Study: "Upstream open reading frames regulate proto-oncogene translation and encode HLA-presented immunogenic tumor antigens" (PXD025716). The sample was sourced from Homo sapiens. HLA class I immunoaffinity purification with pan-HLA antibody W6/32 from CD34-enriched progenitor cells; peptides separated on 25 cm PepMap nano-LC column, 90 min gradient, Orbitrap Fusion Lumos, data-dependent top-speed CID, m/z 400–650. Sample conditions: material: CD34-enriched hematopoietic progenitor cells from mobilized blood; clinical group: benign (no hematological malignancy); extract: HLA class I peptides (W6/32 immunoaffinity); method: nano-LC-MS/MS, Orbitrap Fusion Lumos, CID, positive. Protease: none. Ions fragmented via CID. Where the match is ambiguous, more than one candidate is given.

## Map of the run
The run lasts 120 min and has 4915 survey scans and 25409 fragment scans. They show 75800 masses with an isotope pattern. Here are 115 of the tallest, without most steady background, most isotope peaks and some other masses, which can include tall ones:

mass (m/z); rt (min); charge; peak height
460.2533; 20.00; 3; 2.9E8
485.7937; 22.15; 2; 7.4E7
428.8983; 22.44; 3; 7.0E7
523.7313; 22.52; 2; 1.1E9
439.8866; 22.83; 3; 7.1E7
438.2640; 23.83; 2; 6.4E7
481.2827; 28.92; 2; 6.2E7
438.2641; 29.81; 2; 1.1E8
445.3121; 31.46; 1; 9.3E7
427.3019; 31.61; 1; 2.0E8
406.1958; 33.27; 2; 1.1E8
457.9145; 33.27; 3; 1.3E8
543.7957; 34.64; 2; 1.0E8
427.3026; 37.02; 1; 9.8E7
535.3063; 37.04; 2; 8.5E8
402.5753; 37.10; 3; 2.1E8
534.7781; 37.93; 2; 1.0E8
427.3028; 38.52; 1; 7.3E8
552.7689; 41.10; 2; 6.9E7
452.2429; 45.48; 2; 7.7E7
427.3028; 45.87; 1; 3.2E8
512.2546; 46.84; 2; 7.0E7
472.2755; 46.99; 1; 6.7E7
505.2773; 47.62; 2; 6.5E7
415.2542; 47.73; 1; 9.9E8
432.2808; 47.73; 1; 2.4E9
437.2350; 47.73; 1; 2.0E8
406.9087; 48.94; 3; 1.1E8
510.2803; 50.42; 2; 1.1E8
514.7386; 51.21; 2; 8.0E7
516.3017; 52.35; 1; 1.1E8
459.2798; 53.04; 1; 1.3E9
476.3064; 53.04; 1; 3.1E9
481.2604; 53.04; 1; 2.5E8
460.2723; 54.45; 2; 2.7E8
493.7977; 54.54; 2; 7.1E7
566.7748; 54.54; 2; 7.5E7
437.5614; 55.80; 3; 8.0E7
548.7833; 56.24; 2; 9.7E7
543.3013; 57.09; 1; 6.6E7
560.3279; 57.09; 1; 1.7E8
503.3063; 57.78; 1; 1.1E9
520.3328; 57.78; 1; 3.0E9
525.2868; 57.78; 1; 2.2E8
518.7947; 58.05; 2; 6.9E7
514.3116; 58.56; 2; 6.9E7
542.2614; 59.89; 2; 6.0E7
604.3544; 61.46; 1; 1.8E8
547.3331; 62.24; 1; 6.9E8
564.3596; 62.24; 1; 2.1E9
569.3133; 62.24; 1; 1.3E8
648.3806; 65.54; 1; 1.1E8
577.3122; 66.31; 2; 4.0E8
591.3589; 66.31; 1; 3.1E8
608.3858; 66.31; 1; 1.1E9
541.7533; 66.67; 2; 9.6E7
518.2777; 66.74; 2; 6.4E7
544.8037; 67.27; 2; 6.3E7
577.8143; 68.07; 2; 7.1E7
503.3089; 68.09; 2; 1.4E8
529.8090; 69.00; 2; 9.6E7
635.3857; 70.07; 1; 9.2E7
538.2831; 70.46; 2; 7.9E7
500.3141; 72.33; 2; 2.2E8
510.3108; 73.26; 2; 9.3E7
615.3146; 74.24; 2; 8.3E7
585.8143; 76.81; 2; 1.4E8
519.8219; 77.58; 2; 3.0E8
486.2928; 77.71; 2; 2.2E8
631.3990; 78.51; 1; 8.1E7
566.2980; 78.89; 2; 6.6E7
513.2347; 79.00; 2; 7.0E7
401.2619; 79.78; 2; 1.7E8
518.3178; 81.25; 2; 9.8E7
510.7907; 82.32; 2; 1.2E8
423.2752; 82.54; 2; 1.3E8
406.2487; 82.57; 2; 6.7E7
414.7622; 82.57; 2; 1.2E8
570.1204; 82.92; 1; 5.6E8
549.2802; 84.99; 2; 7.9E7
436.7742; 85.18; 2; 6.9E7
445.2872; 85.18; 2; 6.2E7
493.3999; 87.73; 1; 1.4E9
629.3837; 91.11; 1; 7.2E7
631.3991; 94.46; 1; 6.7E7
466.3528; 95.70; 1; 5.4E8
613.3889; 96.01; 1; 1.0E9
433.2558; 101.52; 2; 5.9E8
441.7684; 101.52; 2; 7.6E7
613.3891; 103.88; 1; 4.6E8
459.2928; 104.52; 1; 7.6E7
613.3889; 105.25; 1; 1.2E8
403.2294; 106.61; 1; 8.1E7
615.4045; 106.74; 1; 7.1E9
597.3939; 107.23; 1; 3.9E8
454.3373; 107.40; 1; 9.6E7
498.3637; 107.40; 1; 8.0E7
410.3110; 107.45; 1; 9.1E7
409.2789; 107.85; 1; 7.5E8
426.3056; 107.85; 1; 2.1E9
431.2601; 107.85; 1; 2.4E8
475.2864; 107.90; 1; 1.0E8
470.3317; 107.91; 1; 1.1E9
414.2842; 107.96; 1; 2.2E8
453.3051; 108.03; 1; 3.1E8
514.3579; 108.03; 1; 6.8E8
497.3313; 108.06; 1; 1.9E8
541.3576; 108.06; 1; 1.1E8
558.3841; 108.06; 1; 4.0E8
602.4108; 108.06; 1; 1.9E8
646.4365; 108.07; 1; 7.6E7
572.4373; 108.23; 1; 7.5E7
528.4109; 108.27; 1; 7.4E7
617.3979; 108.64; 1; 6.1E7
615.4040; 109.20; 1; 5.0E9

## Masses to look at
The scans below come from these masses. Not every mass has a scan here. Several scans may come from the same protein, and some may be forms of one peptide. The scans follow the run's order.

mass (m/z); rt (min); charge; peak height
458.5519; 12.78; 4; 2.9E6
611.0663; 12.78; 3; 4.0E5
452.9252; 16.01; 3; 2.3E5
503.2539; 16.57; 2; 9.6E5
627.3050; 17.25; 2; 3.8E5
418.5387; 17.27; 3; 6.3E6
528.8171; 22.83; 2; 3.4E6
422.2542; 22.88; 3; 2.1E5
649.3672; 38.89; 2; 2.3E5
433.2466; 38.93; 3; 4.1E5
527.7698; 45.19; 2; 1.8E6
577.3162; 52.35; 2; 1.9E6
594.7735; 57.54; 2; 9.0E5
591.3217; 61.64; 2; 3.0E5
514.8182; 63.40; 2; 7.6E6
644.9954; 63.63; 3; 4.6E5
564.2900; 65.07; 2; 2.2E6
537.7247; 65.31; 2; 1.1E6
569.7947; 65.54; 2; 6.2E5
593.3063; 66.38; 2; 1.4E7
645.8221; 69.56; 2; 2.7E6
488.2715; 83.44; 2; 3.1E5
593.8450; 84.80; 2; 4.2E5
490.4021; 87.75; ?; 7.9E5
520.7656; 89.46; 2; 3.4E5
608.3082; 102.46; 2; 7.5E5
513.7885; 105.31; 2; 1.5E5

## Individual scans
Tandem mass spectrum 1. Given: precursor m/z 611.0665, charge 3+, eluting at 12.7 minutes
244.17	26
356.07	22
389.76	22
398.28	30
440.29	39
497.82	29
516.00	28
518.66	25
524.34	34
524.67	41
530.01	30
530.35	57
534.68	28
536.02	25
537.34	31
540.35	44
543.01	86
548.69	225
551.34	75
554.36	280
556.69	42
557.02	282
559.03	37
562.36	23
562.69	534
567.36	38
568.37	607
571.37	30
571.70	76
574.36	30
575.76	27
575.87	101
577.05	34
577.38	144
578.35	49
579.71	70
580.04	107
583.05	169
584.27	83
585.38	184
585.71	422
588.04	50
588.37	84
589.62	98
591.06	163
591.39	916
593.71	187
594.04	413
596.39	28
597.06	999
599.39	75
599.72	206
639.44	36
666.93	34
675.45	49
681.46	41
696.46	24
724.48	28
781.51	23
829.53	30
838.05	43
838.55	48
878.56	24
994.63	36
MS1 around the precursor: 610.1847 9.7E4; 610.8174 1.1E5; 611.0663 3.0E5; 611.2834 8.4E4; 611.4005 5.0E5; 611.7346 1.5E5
First choice: RIRVRRGGRKRPVPK (good)
From: Large ribosomal subunit protein eL15 (RPL15, P61313)
Peaks accounted for:
* 554.36 = b9²⁺
* 575.87 = y10²⁺
* 838.55 = y14²⁺ iso1
* 838.05 = y14²⁺
* 681.46 = b5
* 440.29 = y4
* 567.36 = y10-NH3²⁺
* 559.03 = y14³⁺
* 994.63 = y9
* 829.53 = y14-NH3²⁺
* 497.82 = y9²⁺
* 724.48 = y6
* 596.39 = y5
* 244.17 = y2
* 696.46 = b11²⁺
* 781.51 = y13²⁺

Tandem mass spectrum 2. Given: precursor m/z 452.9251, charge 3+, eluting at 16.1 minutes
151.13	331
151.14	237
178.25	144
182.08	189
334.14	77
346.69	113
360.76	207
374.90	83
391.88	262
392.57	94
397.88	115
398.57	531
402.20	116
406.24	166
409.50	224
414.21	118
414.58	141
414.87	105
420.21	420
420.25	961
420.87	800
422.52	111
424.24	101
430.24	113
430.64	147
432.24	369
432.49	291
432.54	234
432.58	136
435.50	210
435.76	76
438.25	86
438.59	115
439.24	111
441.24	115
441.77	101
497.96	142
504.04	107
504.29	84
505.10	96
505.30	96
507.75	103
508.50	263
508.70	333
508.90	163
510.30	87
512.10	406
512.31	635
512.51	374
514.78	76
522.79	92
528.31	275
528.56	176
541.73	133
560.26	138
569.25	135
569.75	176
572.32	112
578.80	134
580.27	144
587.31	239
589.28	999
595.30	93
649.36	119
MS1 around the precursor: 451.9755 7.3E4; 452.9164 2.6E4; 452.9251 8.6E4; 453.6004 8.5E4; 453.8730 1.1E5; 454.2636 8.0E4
First choice: RRNTLQLHRY (good)
From: Large ribosomal subunit protein eL15 (RPL15, P61313)
Peaks accounted for:
* 528.31 = b4
* 182.08 = y1
* 441.77 = b7²⁺
* 522.79 = y8²⁺
* 510.30 = b8²⁺

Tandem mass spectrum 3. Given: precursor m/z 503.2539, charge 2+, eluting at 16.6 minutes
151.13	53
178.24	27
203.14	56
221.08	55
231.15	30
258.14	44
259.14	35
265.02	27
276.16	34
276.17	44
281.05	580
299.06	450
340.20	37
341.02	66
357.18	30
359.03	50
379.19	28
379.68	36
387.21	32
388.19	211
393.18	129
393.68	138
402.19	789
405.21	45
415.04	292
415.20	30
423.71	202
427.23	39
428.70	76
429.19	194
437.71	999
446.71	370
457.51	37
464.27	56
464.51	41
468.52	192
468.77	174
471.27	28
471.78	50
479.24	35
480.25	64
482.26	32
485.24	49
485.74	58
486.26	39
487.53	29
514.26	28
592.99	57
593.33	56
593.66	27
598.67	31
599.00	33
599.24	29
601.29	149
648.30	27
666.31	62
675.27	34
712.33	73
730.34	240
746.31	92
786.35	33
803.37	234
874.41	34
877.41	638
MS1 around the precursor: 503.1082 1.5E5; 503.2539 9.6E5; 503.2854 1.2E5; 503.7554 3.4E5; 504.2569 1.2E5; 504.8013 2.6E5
First choice: KFESSSHAI (firm)
From: Exocyst complex component 4 (EXOC4, Q96A65)
Peaks accounted for:
* 437.71 = b8²⁺
* 402.19 = b7²⁺
* 877.41 = y8
* 730.34 = y7
* 803.37 = b7
* 388.19 = b3-NH3
* 429.19 = b8-NH3²⁺
* 601.29 = y6
* 393.68 = b7-NH3²⁺
* 393.18 = b7-H2O²⁺
* 428.70 = b8-H2O²⁺
* 712.33 = y7-H2O
* 666.31 = b6
* 203.14 = y2
* 405.21 = b3
* 276.17 = b2
* 427.23 = y4
* 340.20 = y3
* 259.14 = b2-NH3
* 874.41 = b8
* 786.35 = b7-NH3
* 387.21 = b3-H2O
* 514.26 = y5
* 648.30 = b6-H2O

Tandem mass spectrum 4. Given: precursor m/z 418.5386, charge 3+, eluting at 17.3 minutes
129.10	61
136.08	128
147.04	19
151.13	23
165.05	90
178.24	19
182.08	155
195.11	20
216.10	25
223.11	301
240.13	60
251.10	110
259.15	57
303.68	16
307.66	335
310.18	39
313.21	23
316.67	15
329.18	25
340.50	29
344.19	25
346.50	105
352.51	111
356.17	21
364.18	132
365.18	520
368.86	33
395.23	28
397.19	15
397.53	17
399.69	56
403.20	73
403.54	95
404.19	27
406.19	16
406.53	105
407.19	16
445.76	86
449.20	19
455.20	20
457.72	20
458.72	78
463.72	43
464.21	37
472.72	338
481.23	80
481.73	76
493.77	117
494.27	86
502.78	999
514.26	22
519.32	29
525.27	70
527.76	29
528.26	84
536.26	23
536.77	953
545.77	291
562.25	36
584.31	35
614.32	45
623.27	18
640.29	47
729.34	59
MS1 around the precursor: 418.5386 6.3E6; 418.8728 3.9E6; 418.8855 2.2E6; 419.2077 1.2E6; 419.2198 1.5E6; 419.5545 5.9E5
First choice: RRWDDSQKY (firm)
From: Hsp90 co-chaperone Cdc37 (CDC37, Q16543)
Peaks accounted for:
* 536.77 = b8²⁺
* 365.18 = b5²⁺
* 472.72 = b7²⁺
* 307.66 = b4²⁺
* 182.08 = y1
* 136.08 = Imm-Y
* 528.26 = b8-NH3²⁺
* 525.27 = y4
* 729.34 = b5
* 399.69 = b6-H2O²⁺
* 640.29 = y5
* 614.32 = b4
* 463.72 = b7-H2O²⁺
* 310.18 = y2
* 464.21 = b7-NH3²⁺
* 527.76 = b8-H2O²⁺
* 344.19 = int. SQK
* 216.10 = int. SQ
* 313.21 = b2
* 356.17 = b5-H2O²⁺
* 623.27 = y5-NH3

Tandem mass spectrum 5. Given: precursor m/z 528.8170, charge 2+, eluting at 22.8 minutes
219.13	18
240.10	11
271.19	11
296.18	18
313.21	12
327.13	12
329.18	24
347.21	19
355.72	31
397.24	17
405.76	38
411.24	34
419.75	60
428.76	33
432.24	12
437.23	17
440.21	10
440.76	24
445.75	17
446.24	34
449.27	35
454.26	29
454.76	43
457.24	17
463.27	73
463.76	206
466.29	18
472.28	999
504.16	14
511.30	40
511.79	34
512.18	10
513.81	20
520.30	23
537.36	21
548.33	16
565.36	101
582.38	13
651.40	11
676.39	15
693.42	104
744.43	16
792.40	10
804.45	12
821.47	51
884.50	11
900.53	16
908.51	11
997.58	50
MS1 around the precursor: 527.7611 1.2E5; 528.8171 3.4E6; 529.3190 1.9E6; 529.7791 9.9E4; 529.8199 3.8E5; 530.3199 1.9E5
First choice: RRLGVQQSL (firm)
From: Cyclin-dependent kinases regulatory subunit 2 (CKS2, P33552)
Peaks accounted for:
* 693.42 = b6-NH3
* 565.36 = b5-NH3
* 463.27 = b8²⁺
* 419.75 = b7²⁺
* 821.47 = b7-NH3
* 454.76 = b8-NH3²⁺
* 411.24 = b7-NH3²⁺
* 355.72 = b6²⁺
* 454.26 = b8-H2O²⁺
* 329.18 = y3-H2O
* 520.30 = precursor-NH3²⁺
* 347.21 = b6-NH3²⁺
* 466.29 = b4-NH3
* 296.18 = b2-NH3
* 219.13 = y2
* 457.24 = y4-H2O
* 900.53 = y8
* 744.43 = y7
* 582.38 = b5
* 313.21 = b2
* 908.51 = b8-NH3

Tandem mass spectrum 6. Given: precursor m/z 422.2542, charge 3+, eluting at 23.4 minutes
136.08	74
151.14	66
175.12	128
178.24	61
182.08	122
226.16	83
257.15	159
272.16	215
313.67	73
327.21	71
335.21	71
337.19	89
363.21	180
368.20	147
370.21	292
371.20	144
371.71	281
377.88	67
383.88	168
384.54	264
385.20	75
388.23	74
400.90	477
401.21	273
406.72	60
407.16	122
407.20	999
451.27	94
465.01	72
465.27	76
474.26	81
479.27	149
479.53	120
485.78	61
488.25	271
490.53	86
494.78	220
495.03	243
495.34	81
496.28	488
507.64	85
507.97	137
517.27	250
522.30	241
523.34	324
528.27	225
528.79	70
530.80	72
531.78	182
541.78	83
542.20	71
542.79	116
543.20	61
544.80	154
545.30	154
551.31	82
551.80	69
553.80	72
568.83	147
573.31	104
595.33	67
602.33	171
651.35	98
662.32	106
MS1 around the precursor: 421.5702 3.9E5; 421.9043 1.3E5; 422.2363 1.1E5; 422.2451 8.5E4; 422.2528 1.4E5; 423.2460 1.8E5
First choice: GRLPVPKEVNR (fair)
From: Neuronal regeneration-related protein (NREP, Q16612), if the peptide is right
Peaks accounted for:
* 523.34 = b5
* 371.71 = y6²⁺
* 517.27 = y4
* 371.20 = y3-NH3
* 175.12 = y1
* 495.34 = a5
* 388.23 = y3
* 327.21 = b3

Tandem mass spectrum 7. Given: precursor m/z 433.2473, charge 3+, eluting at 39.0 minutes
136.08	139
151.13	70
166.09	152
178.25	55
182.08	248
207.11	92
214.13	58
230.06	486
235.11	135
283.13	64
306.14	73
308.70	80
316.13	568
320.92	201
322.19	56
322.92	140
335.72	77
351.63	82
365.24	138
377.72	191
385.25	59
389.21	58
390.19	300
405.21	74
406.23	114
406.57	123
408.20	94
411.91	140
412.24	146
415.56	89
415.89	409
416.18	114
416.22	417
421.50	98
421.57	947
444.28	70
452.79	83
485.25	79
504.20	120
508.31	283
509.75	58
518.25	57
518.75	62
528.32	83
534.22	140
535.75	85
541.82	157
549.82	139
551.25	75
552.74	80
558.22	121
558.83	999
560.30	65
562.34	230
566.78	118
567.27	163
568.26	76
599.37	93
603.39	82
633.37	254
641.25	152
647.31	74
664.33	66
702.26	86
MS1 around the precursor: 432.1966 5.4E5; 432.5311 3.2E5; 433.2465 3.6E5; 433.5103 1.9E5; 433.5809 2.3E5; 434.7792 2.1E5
First choice: KRAFIITGQTY (firm)
From: Adenylosuccinate lyase (ADSL, P30566)
Peaks accounted for:
* 558.83 = b10²⁺
* 508.31 = b9²⁺
* 182.08 = y1
* 549.82 = b10-H2O²⁺
* 136.08 = Imm-Y
* 365.24 = b6²⁺
* 599.37 = b5-NH3
* 308.70 = b5²⁺
* 551.25 = y5-H2O
* 444.28 = b8²⁺
* 664.33 = y6-H2O
* 283.13 = y2

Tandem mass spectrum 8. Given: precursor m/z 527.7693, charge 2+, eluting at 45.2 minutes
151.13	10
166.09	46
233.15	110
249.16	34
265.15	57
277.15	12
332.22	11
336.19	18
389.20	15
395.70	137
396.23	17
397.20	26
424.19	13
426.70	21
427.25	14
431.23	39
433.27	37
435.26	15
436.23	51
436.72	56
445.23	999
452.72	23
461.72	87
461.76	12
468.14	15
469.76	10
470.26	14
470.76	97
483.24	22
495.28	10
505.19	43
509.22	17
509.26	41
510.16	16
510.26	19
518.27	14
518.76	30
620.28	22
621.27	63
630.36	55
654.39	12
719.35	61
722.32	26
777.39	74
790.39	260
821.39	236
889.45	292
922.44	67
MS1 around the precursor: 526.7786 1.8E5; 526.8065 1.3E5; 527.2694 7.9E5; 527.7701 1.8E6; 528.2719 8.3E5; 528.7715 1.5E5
First choice: RYDGQVAVF (firm)
From: Ubiquitin-like modifier-activating enzyme 1 (UBA1, P22314)
Peaks accounted for:
* 445.23 = b8²⁺
* 889.45 = b8
* 790.39 = b7
* 395.70 = b7²⁺
* 719.35 = b6
* 265.15 = y2
* 436.72 = b8-NH3²⁺
* 436.23 = b8-H2O²⁺
* 166.09 = y1
* 518.76 = precursor-H2O²⁺
* 620.28 = b5
* 336.19 = y3
* 435.26 = y4

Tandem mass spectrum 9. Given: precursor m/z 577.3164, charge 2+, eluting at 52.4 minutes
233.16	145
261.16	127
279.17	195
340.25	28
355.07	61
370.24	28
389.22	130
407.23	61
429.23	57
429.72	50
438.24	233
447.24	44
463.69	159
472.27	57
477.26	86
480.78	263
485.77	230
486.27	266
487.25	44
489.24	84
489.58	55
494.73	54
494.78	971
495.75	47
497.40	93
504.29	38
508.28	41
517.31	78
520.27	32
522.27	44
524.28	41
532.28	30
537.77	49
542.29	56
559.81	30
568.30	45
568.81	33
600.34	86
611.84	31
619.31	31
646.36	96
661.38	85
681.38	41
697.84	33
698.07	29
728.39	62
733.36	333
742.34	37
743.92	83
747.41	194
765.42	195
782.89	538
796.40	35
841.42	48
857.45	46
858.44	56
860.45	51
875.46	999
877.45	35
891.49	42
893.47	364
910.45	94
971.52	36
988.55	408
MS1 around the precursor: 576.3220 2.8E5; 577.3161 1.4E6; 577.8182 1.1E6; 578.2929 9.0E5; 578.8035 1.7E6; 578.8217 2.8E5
First choice: FLQKETQIF (firm)
From: RNA-binding protein 26 (RBM26, Q5T8P6)
Peaks accounted for:
* 875.46 = b7
* 494.78 = b8²⁺
* 988.55 = b8
* 893.47 = y7
* 486.27 = b8-NH3²⁺
* 438.24 = b7²⁺
* 485.77 = b8-H2O²⁺
* 279.17 = y2
* 765.42 = y6
* 747.41 = b6
* 233.16 = a2
* 389.22 = b3
* 261.16 = b2
* 646.36 = b5
* 517.31 = b4
* 407.23 = y3
* 429.23 = b7-H2O²⁺
* 858.44 = b7-NH3
* 429.72 = b7-NH3²⁺
* 857.45 = b7-H2O
* 487.25 = int. QKET
* 447.24 = y7²⁺
* 508.28 = y4
* 971.52 = b8-NH3
* 619.31 = y5-H2O
* 370.24 = int. LQK

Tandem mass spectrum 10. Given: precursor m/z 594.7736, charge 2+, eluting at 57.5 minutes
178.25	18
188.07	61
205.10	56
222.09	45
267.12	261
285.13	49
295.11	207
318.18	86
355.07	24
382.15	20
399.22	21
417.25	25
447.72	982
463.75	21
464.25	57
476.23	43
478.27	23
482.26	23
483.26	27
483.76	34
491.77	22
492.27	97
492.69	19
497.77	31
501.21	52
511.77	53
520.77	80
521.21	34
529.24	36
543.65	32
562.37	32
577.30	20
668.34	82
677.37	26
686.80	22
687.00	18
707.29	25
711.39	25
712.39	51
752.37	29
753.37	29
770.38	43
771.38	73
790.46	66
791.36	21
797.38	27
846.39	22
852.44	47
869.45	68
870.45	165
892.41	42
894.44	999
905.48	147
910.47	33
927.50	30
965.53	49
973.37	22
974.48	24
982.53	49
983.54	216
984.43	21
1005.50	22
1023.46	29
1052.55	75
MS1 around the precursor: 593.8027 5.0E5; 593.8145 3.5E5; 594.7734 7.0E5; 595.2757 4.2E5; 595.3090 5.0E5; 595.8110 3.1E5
First choice: MYPEWKSTF (firm)
From: Protein kinase C delta type (PRKCD, Q05655)
Peaks accounted for:
* 894.44 = y7
* 447.72 = y7²⁺
* 267.12 = a2
* 295.11 = b2
* 668.34 = y5
* 464.25 = y4-H2O
* 521.21 = b4
* 1023.46 = b8
* 797.38 = y6
* 707.29 = b5
* 482.26 = y4
Apparently also in the isolation window: HFDLNLRQF, charge 2, m/z 595.31; its peaks: b2 285.13, y5 677.37, y6 790.46, y7 905.48, y8 1052.55

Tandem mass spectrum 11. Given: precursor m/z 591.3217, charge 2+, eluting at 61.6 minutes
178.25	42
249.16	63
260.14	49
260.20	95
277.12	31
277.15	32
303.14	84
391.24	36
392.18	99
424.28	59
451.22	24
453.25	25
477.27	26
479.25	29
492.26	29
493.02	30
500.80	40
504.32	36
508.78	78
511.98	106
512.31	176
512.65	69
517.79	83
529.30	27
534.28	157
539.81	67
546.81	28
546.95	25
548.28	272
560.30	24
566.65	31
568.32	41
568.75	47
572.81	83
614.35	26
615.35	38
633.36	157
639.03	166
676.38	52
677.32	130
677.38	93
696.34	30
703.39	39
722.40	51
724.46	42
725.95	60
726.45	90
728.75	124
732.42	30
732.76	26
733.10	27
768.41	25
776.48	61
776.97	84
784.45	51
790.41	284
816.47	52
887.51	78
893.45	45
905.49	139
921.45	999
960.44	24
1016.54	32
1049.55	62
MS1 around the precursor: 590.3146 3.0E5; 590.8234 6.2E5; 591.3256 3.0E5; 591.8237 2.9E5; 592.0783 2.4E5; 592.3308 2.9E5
First choice: LYDIVFKHF (good)
From: Nuclear autoantigen Sp-100 (SP100, P23497)
Peaks accounted for:
* 905.49 = y7
* 392.18 = b3
* 677.38 = y5
* 303.14 = y2
* 508.78 = b8²⁺
* 249.16 = a2
* 277.15 = b2
* 453.25 = y7²⁺
Apparently also in the isolation window: RYLDELMKL, charge 2, m/z 590.82; its peaks: y2 260.20, y3 391.24, y4 504.32, b4 548.28, y5 633.36, b5 677.32, b6 790.41, b7 921.45, b8 1049.55

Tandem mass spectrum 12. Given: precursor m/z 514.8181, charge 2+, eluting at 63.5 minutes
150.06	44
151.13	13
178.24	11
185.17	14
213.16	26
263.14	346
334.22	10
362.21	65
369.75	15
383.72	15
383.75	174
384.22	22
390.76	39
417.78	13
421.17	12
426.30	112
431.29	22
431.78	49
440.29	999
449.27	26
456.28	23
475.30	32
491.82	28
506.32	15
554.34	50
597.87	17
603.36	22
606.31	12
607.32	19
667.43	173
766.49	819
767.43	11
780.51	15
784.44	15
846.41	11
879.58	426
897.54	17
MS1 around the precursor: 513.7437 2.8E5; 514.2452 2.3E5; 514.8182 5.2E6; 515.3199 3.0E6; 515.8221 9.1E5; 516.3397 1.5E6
First choice: GRVIQIVLM (firm)
From: Protein kinase C delta type (PRKCD, Q05655)
Peaks accounted for:
* 440.29 = b8²⁺
* 766.49 = b7
* 879.58 = b8
* 263.14 = y2
* 383.75 = b7²⁺
* 667.43 = b6
* 362.21 = y3
* 554.34 = b5
* 431.78 = b8-NH3²⁺
* 150.06 = y1
* 475.30 = y4
* 213.16 = int. VI
* 603.36 = y5
* 431.29 = b8-H2O²⁺
* 185.17 = int. VI-CO
* 334.22 = b6²⁺

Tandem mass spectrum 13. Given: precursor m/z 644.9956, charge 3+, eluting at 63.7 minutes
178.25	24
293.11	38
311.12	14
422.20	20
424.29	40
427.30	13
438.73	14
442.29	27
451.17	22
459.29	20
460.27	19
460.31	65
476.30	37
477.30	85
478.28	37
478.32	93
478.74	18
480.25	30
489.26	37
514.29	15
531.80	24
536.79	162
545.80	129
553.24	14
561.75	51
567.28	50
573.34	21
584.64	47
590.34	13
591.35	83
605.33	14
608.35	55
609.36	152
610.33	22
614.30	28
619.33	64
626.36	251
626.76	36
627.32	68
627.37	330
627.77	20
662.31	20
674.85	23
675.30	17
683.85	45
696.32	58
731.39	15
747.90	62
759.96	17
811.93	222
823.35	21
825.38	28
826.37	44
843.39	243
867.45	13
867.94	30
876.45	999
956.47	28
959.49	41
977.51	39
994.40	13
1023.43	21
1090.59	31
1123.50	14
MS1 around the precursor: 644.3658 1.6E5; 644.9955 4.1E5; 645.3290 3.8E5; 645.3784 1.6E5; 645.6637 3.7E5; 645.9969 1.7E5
First choice: ARLGYSDITIFEKQEY (good)
From: Dihydropyrimidine dehydrogenase [NADP(+)] (DPYD, Q12882)
Peaks accounted for:
* 876.45 = b8
* 843.39 = y6
* 811.93 = b14²⁺
* 536.79 = b10-H2O²⁺
* 545.80 = b10²⁺
* 619.33 = b11²⁺
* 747.90 = b13²⁺
* 696.32 = y5
* 567.28 = y4
* 683.85 = b12²⁺
* 826.37 = y6-NH3
* 959.49 = b9-H2O
* 977.51 = b9
* 293.11 = y2-H2O
* 489.26 = b9²⁺
* 1090.59 = b10
* 480.25 = b9-H2O²⁺
* 867.94 = b15-NH3²⁺
* 825.38 = y6-H2O
* 956.47 = y7
* 674.85 = b12-H2O²⁺
* 610.33 = b11-H2O²⁺
* 422.20 = y6²⁺
* 478.74 = y7²⁺
* 311.12 = y2
* 438.73 = b8²⁺
* 867.45 = b15-H2O²⁺

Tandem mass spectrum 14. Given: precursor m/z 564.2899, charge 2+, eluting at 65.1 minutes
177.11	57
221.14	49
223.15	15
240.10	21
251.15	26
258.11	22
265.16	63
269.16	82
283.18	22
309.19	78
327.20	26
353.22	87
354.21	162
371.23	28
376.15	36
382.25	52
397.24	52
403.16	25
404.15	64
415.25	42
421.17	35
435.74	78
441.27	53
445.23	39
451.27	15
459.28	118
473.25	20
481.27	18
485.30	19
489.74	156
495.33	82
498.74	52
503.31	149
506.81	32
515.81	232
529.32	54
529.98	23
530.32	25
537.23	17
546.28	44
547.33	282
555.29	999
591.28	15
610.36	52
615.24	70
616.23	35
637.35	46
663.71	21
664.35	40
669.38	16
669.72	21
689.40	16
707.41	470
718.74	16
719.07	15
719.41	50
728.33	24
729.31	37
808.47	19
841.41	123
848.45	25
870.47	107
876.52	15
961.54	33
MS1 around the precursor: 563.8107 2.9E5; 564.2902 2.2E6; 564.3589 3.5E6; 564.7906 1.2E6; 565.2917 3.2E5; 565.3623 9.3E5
First choice: QEYPDLIHI (firm)
From: Nuclear autoantigen Sp-100 (SP100, P23497) (or a close relative)
Peaks accounted for:
* 555.29 = precursor-H2O²⁺
* 707.41 = y6
* 354.21 = y6²⁺
* 489.74 = b8-H2O²⁺
* 841.41 = b7-H2O
* 870.47 = y7
* 269.16 = y2
* 495.33 = y4
* 435.74 = y7²⁺
* 615.24 = b5-H2O
* 404.15 = b3-NH3
* 382.25 = y3
* 498.74 = b8²⁺
* 610.36 = y5
* 729.31 = b6-NH3
* 376.15 = int. YPD
* 616.23 = b5-NH3
* 421.17 = b3
* 251.15 = y2-H2O
* 403.16 = b3-H2O
* 728.33 = b6-H2O
* 258.11 = b2
* 240.10 = b2-H2O
* 689.40 = y6-H2O
Apparently also in the isolation window: SYQKVIELF, charge 2, m/z 563.81; its peaks: b6 719.41, b7 848.45, y7 876.52, b8 961.54

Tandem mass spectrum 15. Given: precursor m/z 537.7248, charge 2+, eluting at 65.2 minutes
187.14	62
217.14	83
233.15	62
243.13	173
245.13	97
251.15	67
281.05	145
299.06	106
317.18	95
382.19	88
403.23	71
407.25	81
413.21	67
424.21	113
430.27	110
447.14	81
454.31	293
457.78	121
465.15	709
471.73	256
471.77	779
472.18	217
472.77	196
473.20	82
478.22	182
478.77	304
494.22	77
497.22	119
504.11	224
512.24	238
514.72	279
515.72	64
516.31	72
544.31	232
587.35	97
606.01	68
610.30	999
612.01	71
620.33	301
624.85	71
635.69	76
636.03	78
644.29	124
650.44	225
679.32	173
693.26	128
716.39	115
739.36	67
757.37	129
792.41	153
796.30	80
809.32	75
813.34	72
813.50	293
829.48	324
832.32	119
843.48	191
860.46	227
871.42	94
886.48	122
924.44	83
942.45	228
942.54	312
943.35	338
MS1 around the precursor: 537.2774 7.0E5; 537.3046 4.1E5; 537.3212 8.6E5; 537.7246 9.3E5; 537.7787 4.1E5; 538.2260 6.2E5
First choice: LHMDSDDEI (good)
From: Centrosome and spindle pole-associated protein 1 (CSPP1, Q1MSJ5)
Peaks accounted for:
* 943.35 = b8
* 472.18 = b8²⁺
* 243.13 = y2-H2O
* 693.26 = y6
* 497.22 = b4
* 382.19 = b3
* 251.15 = b2

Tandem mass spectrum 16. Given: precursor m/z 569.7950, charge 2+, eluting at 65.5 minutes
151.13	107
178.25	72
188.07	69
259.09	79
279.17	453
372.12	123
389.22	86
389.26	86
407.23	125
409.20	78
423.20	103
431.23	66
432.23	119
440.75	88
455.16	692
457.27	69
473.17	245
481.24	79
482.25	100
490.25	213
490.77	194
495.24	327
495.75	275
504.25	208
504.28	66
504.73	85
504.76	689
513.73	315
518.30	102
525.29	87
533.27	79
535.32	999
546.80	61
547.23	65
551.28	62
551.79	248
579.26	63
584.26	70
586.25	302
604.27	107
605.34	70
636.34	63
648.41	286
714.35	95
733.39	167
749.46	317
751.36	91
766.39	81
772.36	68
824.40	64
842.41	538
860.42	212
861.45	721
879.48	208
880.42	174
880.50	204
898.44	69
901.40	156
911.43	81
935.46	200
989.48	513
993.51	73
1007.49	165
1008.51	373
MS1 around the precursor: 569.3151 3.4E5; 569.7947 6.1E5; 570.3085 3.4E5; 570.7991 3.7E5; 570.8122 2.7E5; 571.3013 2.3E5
First choice: EEMTLKQFL (firm)
From: Ubiquitin-like modifier-activating enzyme 1 (UBA1, P22314)
Peaks accounted for:
* 535.32 = y4
* 842.41 = b7-H2O
* 989.48 = b8-H2O
* 279.17 = y2
* 495.24 = b8-H2O²⁺
* 749.46 = y6
* 586.25 = b5-H2O
* 648.41 = y5
* 473.17 = b4-H2O
* 860.42 = b7
* 504.25 = b8²⁺
* 880.50 = y7
* 1007.49 = b8
* 407.23 = y3
* 372.12 = b3-H2O
* 604.27 = b5
* 518.30 = y4-NH3
* 714.35 = b6-H2O
* 440.75 = y7²⁺
* 389.22 = y3-H2O
* 259.09 = b2

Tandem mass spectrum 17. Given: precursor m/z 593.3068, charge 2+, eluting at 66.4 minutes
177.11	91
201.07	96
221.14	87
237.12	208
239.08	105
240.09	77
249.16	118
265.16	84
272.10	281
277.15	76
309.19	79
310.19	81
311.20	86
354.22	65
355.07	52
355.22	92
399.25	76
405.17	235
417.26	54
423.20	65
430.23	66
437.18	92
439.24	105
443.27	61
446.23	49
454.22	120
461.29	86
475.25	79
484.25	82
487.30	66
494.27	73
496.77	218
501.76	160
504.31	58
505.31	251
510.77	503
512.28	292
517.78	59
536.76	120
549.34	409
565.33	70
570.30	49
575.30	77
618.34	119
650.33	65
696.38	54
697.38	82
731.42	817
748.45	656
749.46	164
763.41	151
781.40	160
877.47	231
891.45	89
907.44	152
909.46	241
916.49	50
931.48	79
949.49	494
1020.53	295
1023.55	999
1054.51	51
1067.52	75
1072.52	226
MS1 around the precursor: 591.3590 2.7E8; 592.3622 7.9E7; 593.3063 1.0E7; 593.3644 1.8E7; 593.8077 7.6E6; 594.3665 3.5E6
First choice: LYQNCIRYI (good)
From: DISP complex protein LRCH3 (LRCH3, Q96II8)
Peaks accounted for:
* 909.46 = y7
* 1072.52 = y8
* 781.40 = y6
* 536.76 = y8²⁺
* 249.16 = a2
* 891.45 = b7
* 277.15 = b2
* 650.33 = y5-NH3
* 1054.51 = b8
* 446.23 = b7²⁺

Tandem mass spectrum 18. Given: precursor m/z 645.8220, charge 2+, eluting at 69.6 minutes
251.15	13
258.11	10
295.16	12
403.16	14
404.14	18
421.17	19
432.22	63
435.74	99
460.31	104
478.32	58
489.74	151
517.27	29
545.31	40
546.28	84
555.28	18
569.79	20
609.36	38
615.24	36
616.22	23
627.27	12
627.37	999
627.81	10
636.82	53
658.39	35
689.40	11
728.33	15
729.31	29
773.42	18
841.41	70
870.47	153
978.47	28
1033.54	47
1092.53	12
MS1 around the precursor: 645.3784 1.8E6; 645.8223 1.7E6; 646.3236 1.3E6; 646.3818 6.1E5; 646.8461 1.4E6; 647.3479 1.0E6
Against scan 14, the neutral mass is about 163.06 Da heavier. Recurring here: that scan's b2 and b3. Moved by the same mass: that scan's y2 to 432.22 (y3 here), y3 to 545.31 (y4 here), y4 to 658.39 (y5 here), y5 to 773.42 (y6 here), y6 to 870.47 (y7 here).
First choice: QEYPDLIHIY (firm)
From: Nuclear autoantigen Sp-100 (SP100, P23497) (or a close relative)
Peaks accounted for:
* 870.47 = y7
* 489.74 = b8-H2O²⁺
* 435.74 = y7²⁺
* 546.28 = b9-H2O²⁺
* 841.41 = b7-H2O
* 432.22 = y3
* 636.82 = precursor-H2O²⁺
* 1033.54 = y8
* 545.31 = y4
* 615.24 = b5-H2O
* 658.39 = y5
* 517.27 = y8²⁺
* 729.31 = b6-NH3
* 978.47 = b8-H2O
* 616.22 = b5-NH3
* 421.17 = b3
* 404.14 = b3-NH3
* 773.42 = y6
* 555.28 = b9²⁺
* 728.33 = b6-H2O
* 403.16 = b3-H2O
* 251.15 = int. IH
* 295.16 = y2
* 1092.53 = b9-NH3
* 689.40 = int. PDLIHI
* 258.11 = b2

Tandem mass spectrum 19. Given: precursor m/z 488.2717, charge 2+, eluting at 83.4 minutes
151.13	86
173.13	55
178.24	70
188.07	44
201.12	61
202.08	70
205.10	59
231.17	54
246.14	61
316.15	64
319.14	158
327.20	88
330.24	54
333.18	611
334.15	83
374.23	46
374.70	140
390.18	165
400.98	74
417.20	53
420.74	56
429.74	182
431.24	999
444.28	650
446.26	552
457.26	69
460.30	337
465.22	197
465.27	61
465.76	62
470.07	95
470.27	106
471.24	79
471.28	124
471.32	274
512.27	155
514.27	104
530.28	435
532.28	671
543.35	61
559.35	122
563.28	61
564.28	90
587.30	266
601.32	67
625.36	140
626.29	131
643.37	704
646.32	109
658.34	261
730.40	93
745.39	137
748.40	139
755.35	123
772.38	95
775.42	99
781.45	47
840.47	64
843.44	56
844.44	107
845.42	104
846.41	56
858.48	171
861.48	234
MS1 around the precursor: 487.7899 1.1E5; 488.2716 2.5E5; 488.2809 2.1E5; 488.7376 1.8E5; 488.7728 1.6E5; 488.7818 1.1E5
First choice: SLSEILSNI (good)
From: Enhancer of polycomb homolog 2 (EPC2, Q52LR7)
Peaks accounted for:
* 643.37 = b6
* 333.18 = y3
* 446.26 = y4
* 530.28 = b5
* 512.27 = b5-H2O
* 625.36 = b6-H2O
* 559.35 = y5
* 844.44 = b8
* 775.42 = y7
* 730.40 = b7
* 316.15 = y3-NH3
* 201.12 = b2
* 246.14 = y2
* 173.13 = a2
* 417.20 = b4
Apparently also in the isolation window: SMTLVNVLV, charge 2, m/z 488.28; its peaks: y2 231.17, y3 330.24, y4 444.28, b5 532.28, y5 543.35, b6 646.32, b7 745.39, b8 858.48

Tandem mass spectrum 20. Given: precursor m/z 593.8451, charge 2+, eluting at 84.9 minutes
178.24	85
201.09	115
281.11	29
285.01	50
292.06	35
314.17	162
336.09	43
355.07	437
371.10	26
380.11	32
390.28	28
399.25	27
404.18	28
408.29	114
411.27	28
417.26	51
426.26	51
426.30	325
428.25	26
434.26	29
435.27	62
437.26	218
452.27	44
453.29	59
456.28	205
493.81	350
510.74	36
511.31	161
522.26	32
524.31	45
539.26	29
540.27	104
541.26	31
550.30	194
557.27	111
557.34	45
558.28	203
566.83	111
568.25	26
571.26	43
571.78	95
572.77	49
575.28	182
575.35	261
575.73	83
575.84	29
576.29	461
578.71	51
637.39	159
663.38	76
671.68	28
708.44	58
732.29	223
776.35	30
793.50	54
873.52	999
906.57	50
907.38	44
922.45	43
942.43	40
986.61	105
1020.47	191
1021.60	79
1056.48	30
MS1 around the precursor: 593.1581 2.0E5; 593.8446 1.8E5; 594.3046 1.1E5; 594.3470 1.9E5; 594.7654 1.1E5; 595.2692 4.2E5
First choice: AELPLIRLDF (firm)
From: DISP complex protein LRCH3 (LRCH3, Q96II8)
Peaks accounted for:
* 873.52 = y7
* 493.81 = y8²⁺
* 437.26 = y7²⁺
* 550.30 = y4
* 314.17 = b3
* 511.31 = b9²⁺
* 637.39 = b6
* 201.09 = b2
* 986.61 = y8
* 1021.60 = b9
* 663.38 = y5
* 708.44 = int. PLIRLD
* 793.50 = b7
* 906.57 = b8
* 524.31 = b5
* 281.11 = y2

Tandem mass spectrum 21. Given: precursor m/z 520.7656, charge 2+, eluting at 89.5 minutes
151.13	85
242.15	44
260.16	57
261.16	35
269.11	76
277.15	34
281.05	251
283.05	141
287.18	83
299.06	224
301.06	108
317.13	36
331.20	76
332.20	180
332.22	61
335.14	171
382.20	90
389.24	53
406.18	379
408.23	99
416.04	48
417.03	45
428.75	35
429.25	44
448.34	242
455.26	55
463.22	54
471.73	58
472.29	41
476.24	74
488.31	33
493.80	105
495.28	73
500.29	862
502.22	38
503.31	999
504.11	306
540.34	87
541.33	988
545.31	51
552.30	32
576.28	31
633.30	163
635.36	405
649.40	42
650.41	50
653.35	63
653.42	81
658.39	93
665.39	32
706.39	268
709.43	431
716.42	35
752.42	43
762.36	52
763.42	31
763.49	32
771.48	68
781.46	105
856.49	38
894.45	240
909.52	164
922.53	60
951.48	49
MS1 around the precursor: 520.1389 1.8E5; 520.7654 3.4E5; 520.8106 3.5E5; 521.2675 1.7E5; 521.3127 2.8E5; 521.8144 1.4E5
First choice: FLFGGLAGMGA (firm)
From: Mitochondrial 2-oxoglutarate/malate carrier protein (SLC25A11, Q02978)
Peaks accounted for:
* 635.36 = b6
* 406.18 = y5
* 706.39 = b7
* 894.45 = b9
* 335.14 = y4
* 633.30 = y8
* 408.23 = b3
* 951.48 = b10
* 242.15 = int. GLA
* 317.13 = y4-H2O
* 261.16 = b2
* 576.28 = y7
* 763.42 = b8
Apparently also in the isolation window: ALFPAPLAQI, charge 2, m/z 520.81; its peaks: y2 260.16, y3 331.20, b3 332.20, b4 429.25, b5 500.29, y5 541.33, y7 709.43, b8 781.46, y8 856.49, b9 909.52

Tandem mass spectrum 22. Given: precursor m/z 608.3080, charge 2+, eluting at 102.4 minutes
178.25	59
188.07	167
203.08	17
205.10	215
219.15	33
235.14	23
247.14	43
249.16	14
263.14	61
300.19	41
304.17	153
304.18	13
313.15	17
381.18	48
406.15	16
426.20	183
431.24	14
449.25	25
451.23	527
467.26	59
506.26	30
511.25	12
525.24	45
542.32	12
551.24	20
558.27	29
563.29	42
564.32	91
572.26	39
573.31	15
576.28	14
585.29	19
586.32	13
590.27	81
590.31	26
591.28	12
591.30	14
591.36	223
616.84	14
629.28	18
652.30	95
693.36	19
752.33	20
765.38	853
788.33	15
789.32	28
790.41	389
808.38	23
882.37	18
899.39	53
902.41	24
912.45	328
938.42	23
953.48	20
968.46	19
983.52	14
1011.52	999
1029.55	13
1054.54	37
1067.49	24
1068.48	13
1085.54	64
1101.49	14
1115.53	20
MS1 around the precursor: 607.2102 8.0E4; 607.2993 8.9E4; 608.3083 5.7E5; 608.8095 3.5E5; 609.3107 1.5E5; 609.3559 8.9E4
First choice: VYYPELFVW (firm)
From: Neuronal regeneration-related protein (NREP, Q16612)
Peaks accounted for:
* 1011.52 = b8
* 765.38 = b6
* 451.23 = y3
* 790.41 = y6
* 912.45 = b7
* 205.10 = y1
* 426.20 = b3
* 304.17 = y2
* 652.30 = b5
* 564.32 = y4
* 263.14 = b2
* 247.14 = int. FV
* 219.15 = int. FV-CO
* 235.14 = a2
* 953.48 = y7
* 693.36 = y5
* 983.52 = a8
* 586.32 = int. PELFV

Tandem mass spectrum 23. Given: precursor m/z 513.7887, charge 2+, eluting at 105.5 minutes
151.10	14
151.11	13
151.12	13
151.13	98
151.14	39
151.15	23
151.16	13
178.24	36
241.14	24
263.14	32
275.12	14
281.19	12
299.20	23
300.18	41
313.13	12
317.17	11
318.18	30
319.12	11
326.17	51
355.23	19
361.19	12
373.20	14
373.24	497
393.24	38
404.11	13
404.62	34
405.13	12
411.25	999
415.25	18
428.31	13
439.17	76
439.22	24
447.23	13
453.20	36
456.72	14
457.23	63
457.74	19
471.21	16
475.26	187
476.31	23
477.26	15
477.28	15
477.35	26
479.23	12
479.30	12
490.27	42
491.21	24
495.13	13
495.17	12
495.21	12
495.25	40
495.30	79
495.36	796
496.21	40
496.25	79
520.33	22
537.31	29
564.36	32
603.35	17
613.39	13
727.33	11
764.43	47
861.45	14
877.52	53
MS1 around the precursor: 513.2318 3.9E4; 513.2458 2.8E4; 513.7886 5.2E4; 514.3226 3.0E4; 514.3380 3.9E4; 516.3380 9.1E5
First choice: YLFLGGILM (good)
From: Bax inhibitor 1 (TMBIM6, P55061)
Peaks accounted for:
* 877.52 = b8
* 764.43 = b7
* 490.27 = y5
* 263.14 = y2
* 537.31 = b4
* 603.35 = y6

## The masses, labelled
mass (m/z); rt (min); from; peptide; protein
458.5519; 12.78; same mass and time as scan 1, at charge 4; RIRVRRGGRKRPVPK; RPL15
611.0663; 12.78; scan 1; RIRVRRGGRKRPVPK; RPL15
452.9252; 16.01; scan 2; RRNTLQLHRY; RPL15
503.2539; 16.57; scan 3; KFESSSHAI; EXOC4
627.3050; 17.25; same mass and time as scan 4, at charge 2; RRWDDSQKY; CDC37
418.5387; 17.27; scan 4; RRWDDSQKY; CDC37
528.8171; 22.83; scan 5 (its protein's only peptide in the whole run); RRLGVQQSL; CKS2 (rests on one peptide)
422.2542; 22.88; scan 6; GRLPVPKEVNR (uncertain); NREP, if the peptide is right
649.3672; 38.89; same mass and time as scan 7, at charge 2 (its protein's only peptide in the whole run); KRAFIITGQTY; ADSL (rests on one peptide)
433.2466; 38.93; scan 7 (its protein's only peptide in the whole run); KRAFIITGQTY; ADSL (rests on one peptide)
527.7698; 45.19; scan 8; RYDGQVAVF; UBA1
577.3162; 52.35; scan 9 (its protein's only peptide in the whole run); FLQKETQIF; RBM26 (rests on one peptide)
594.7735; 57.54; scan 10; MYPEWKSTF; PRKCD
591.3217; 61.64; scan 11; LYDIVFKHF; SP100
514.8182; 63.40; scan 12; GRVIQIVLM; PRKCD
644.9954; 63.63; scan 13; ARLGYSDITIFEKQEY; DPYD
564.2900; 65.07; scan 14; QEYPDLIHI; SP100 (or a close relative)
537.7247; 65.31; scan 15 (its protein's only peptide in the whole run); LHMDSDDEI; CSPP1 (rests on one peptide)
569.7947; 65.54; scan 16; EEMTLKQFL; UBA1
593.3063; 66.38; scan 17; LYQNCIRYI; LRCH3
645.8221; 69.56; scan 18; QEYPDLIHIY; SP100 (or a close relative)
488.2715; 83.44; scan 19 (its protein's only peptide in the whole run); SLSEILSNI; EPC2 (rests on one peptide)
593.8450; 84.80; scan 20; AELPLIRLDF; LRCH3
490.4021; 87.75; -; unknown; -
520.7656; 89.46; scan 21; FLFGGLAGMGA; SLC25A11
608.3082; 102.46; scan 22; VYYPELFVW; NREP
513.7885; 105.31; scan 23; YLFLGGILM; TMBIM6

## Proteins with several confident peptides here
- Scans 1 and 2: 2 peptides of Large ribosomal subunit protein eL15 (RPL15, P61313). These scans cover residues 63-77 and 194-203 of its 204 residues.
- Scans 8 and 16: 2 peptides of Ubiquitin-like modifier-activating enzyme 1 (UBA1, P22314). These scans cover residues 450-458 and 968-976 of its 1058 residues.
- Scans 10 and 12: 2 peptides of Protein kinase C delta type (PRKCD, Q05655). These scans cover residues 51-59 and 66-74 of its 676 residues.
- Scans 11, 14 and 18: 3 peptides of Nuclear autoantigen Sp-100 (SP100, P23497). These scans cover residues 49-57 and 132-141 of its 879 residues. 2 of the peptides could also come from a close relative.
- Scans 17 and 20: 2 peptides of DISP complex protein LRCH3 (LRCH3, Q96II8). These scans cover residues 112-120 and 216-225 of its 777 residues.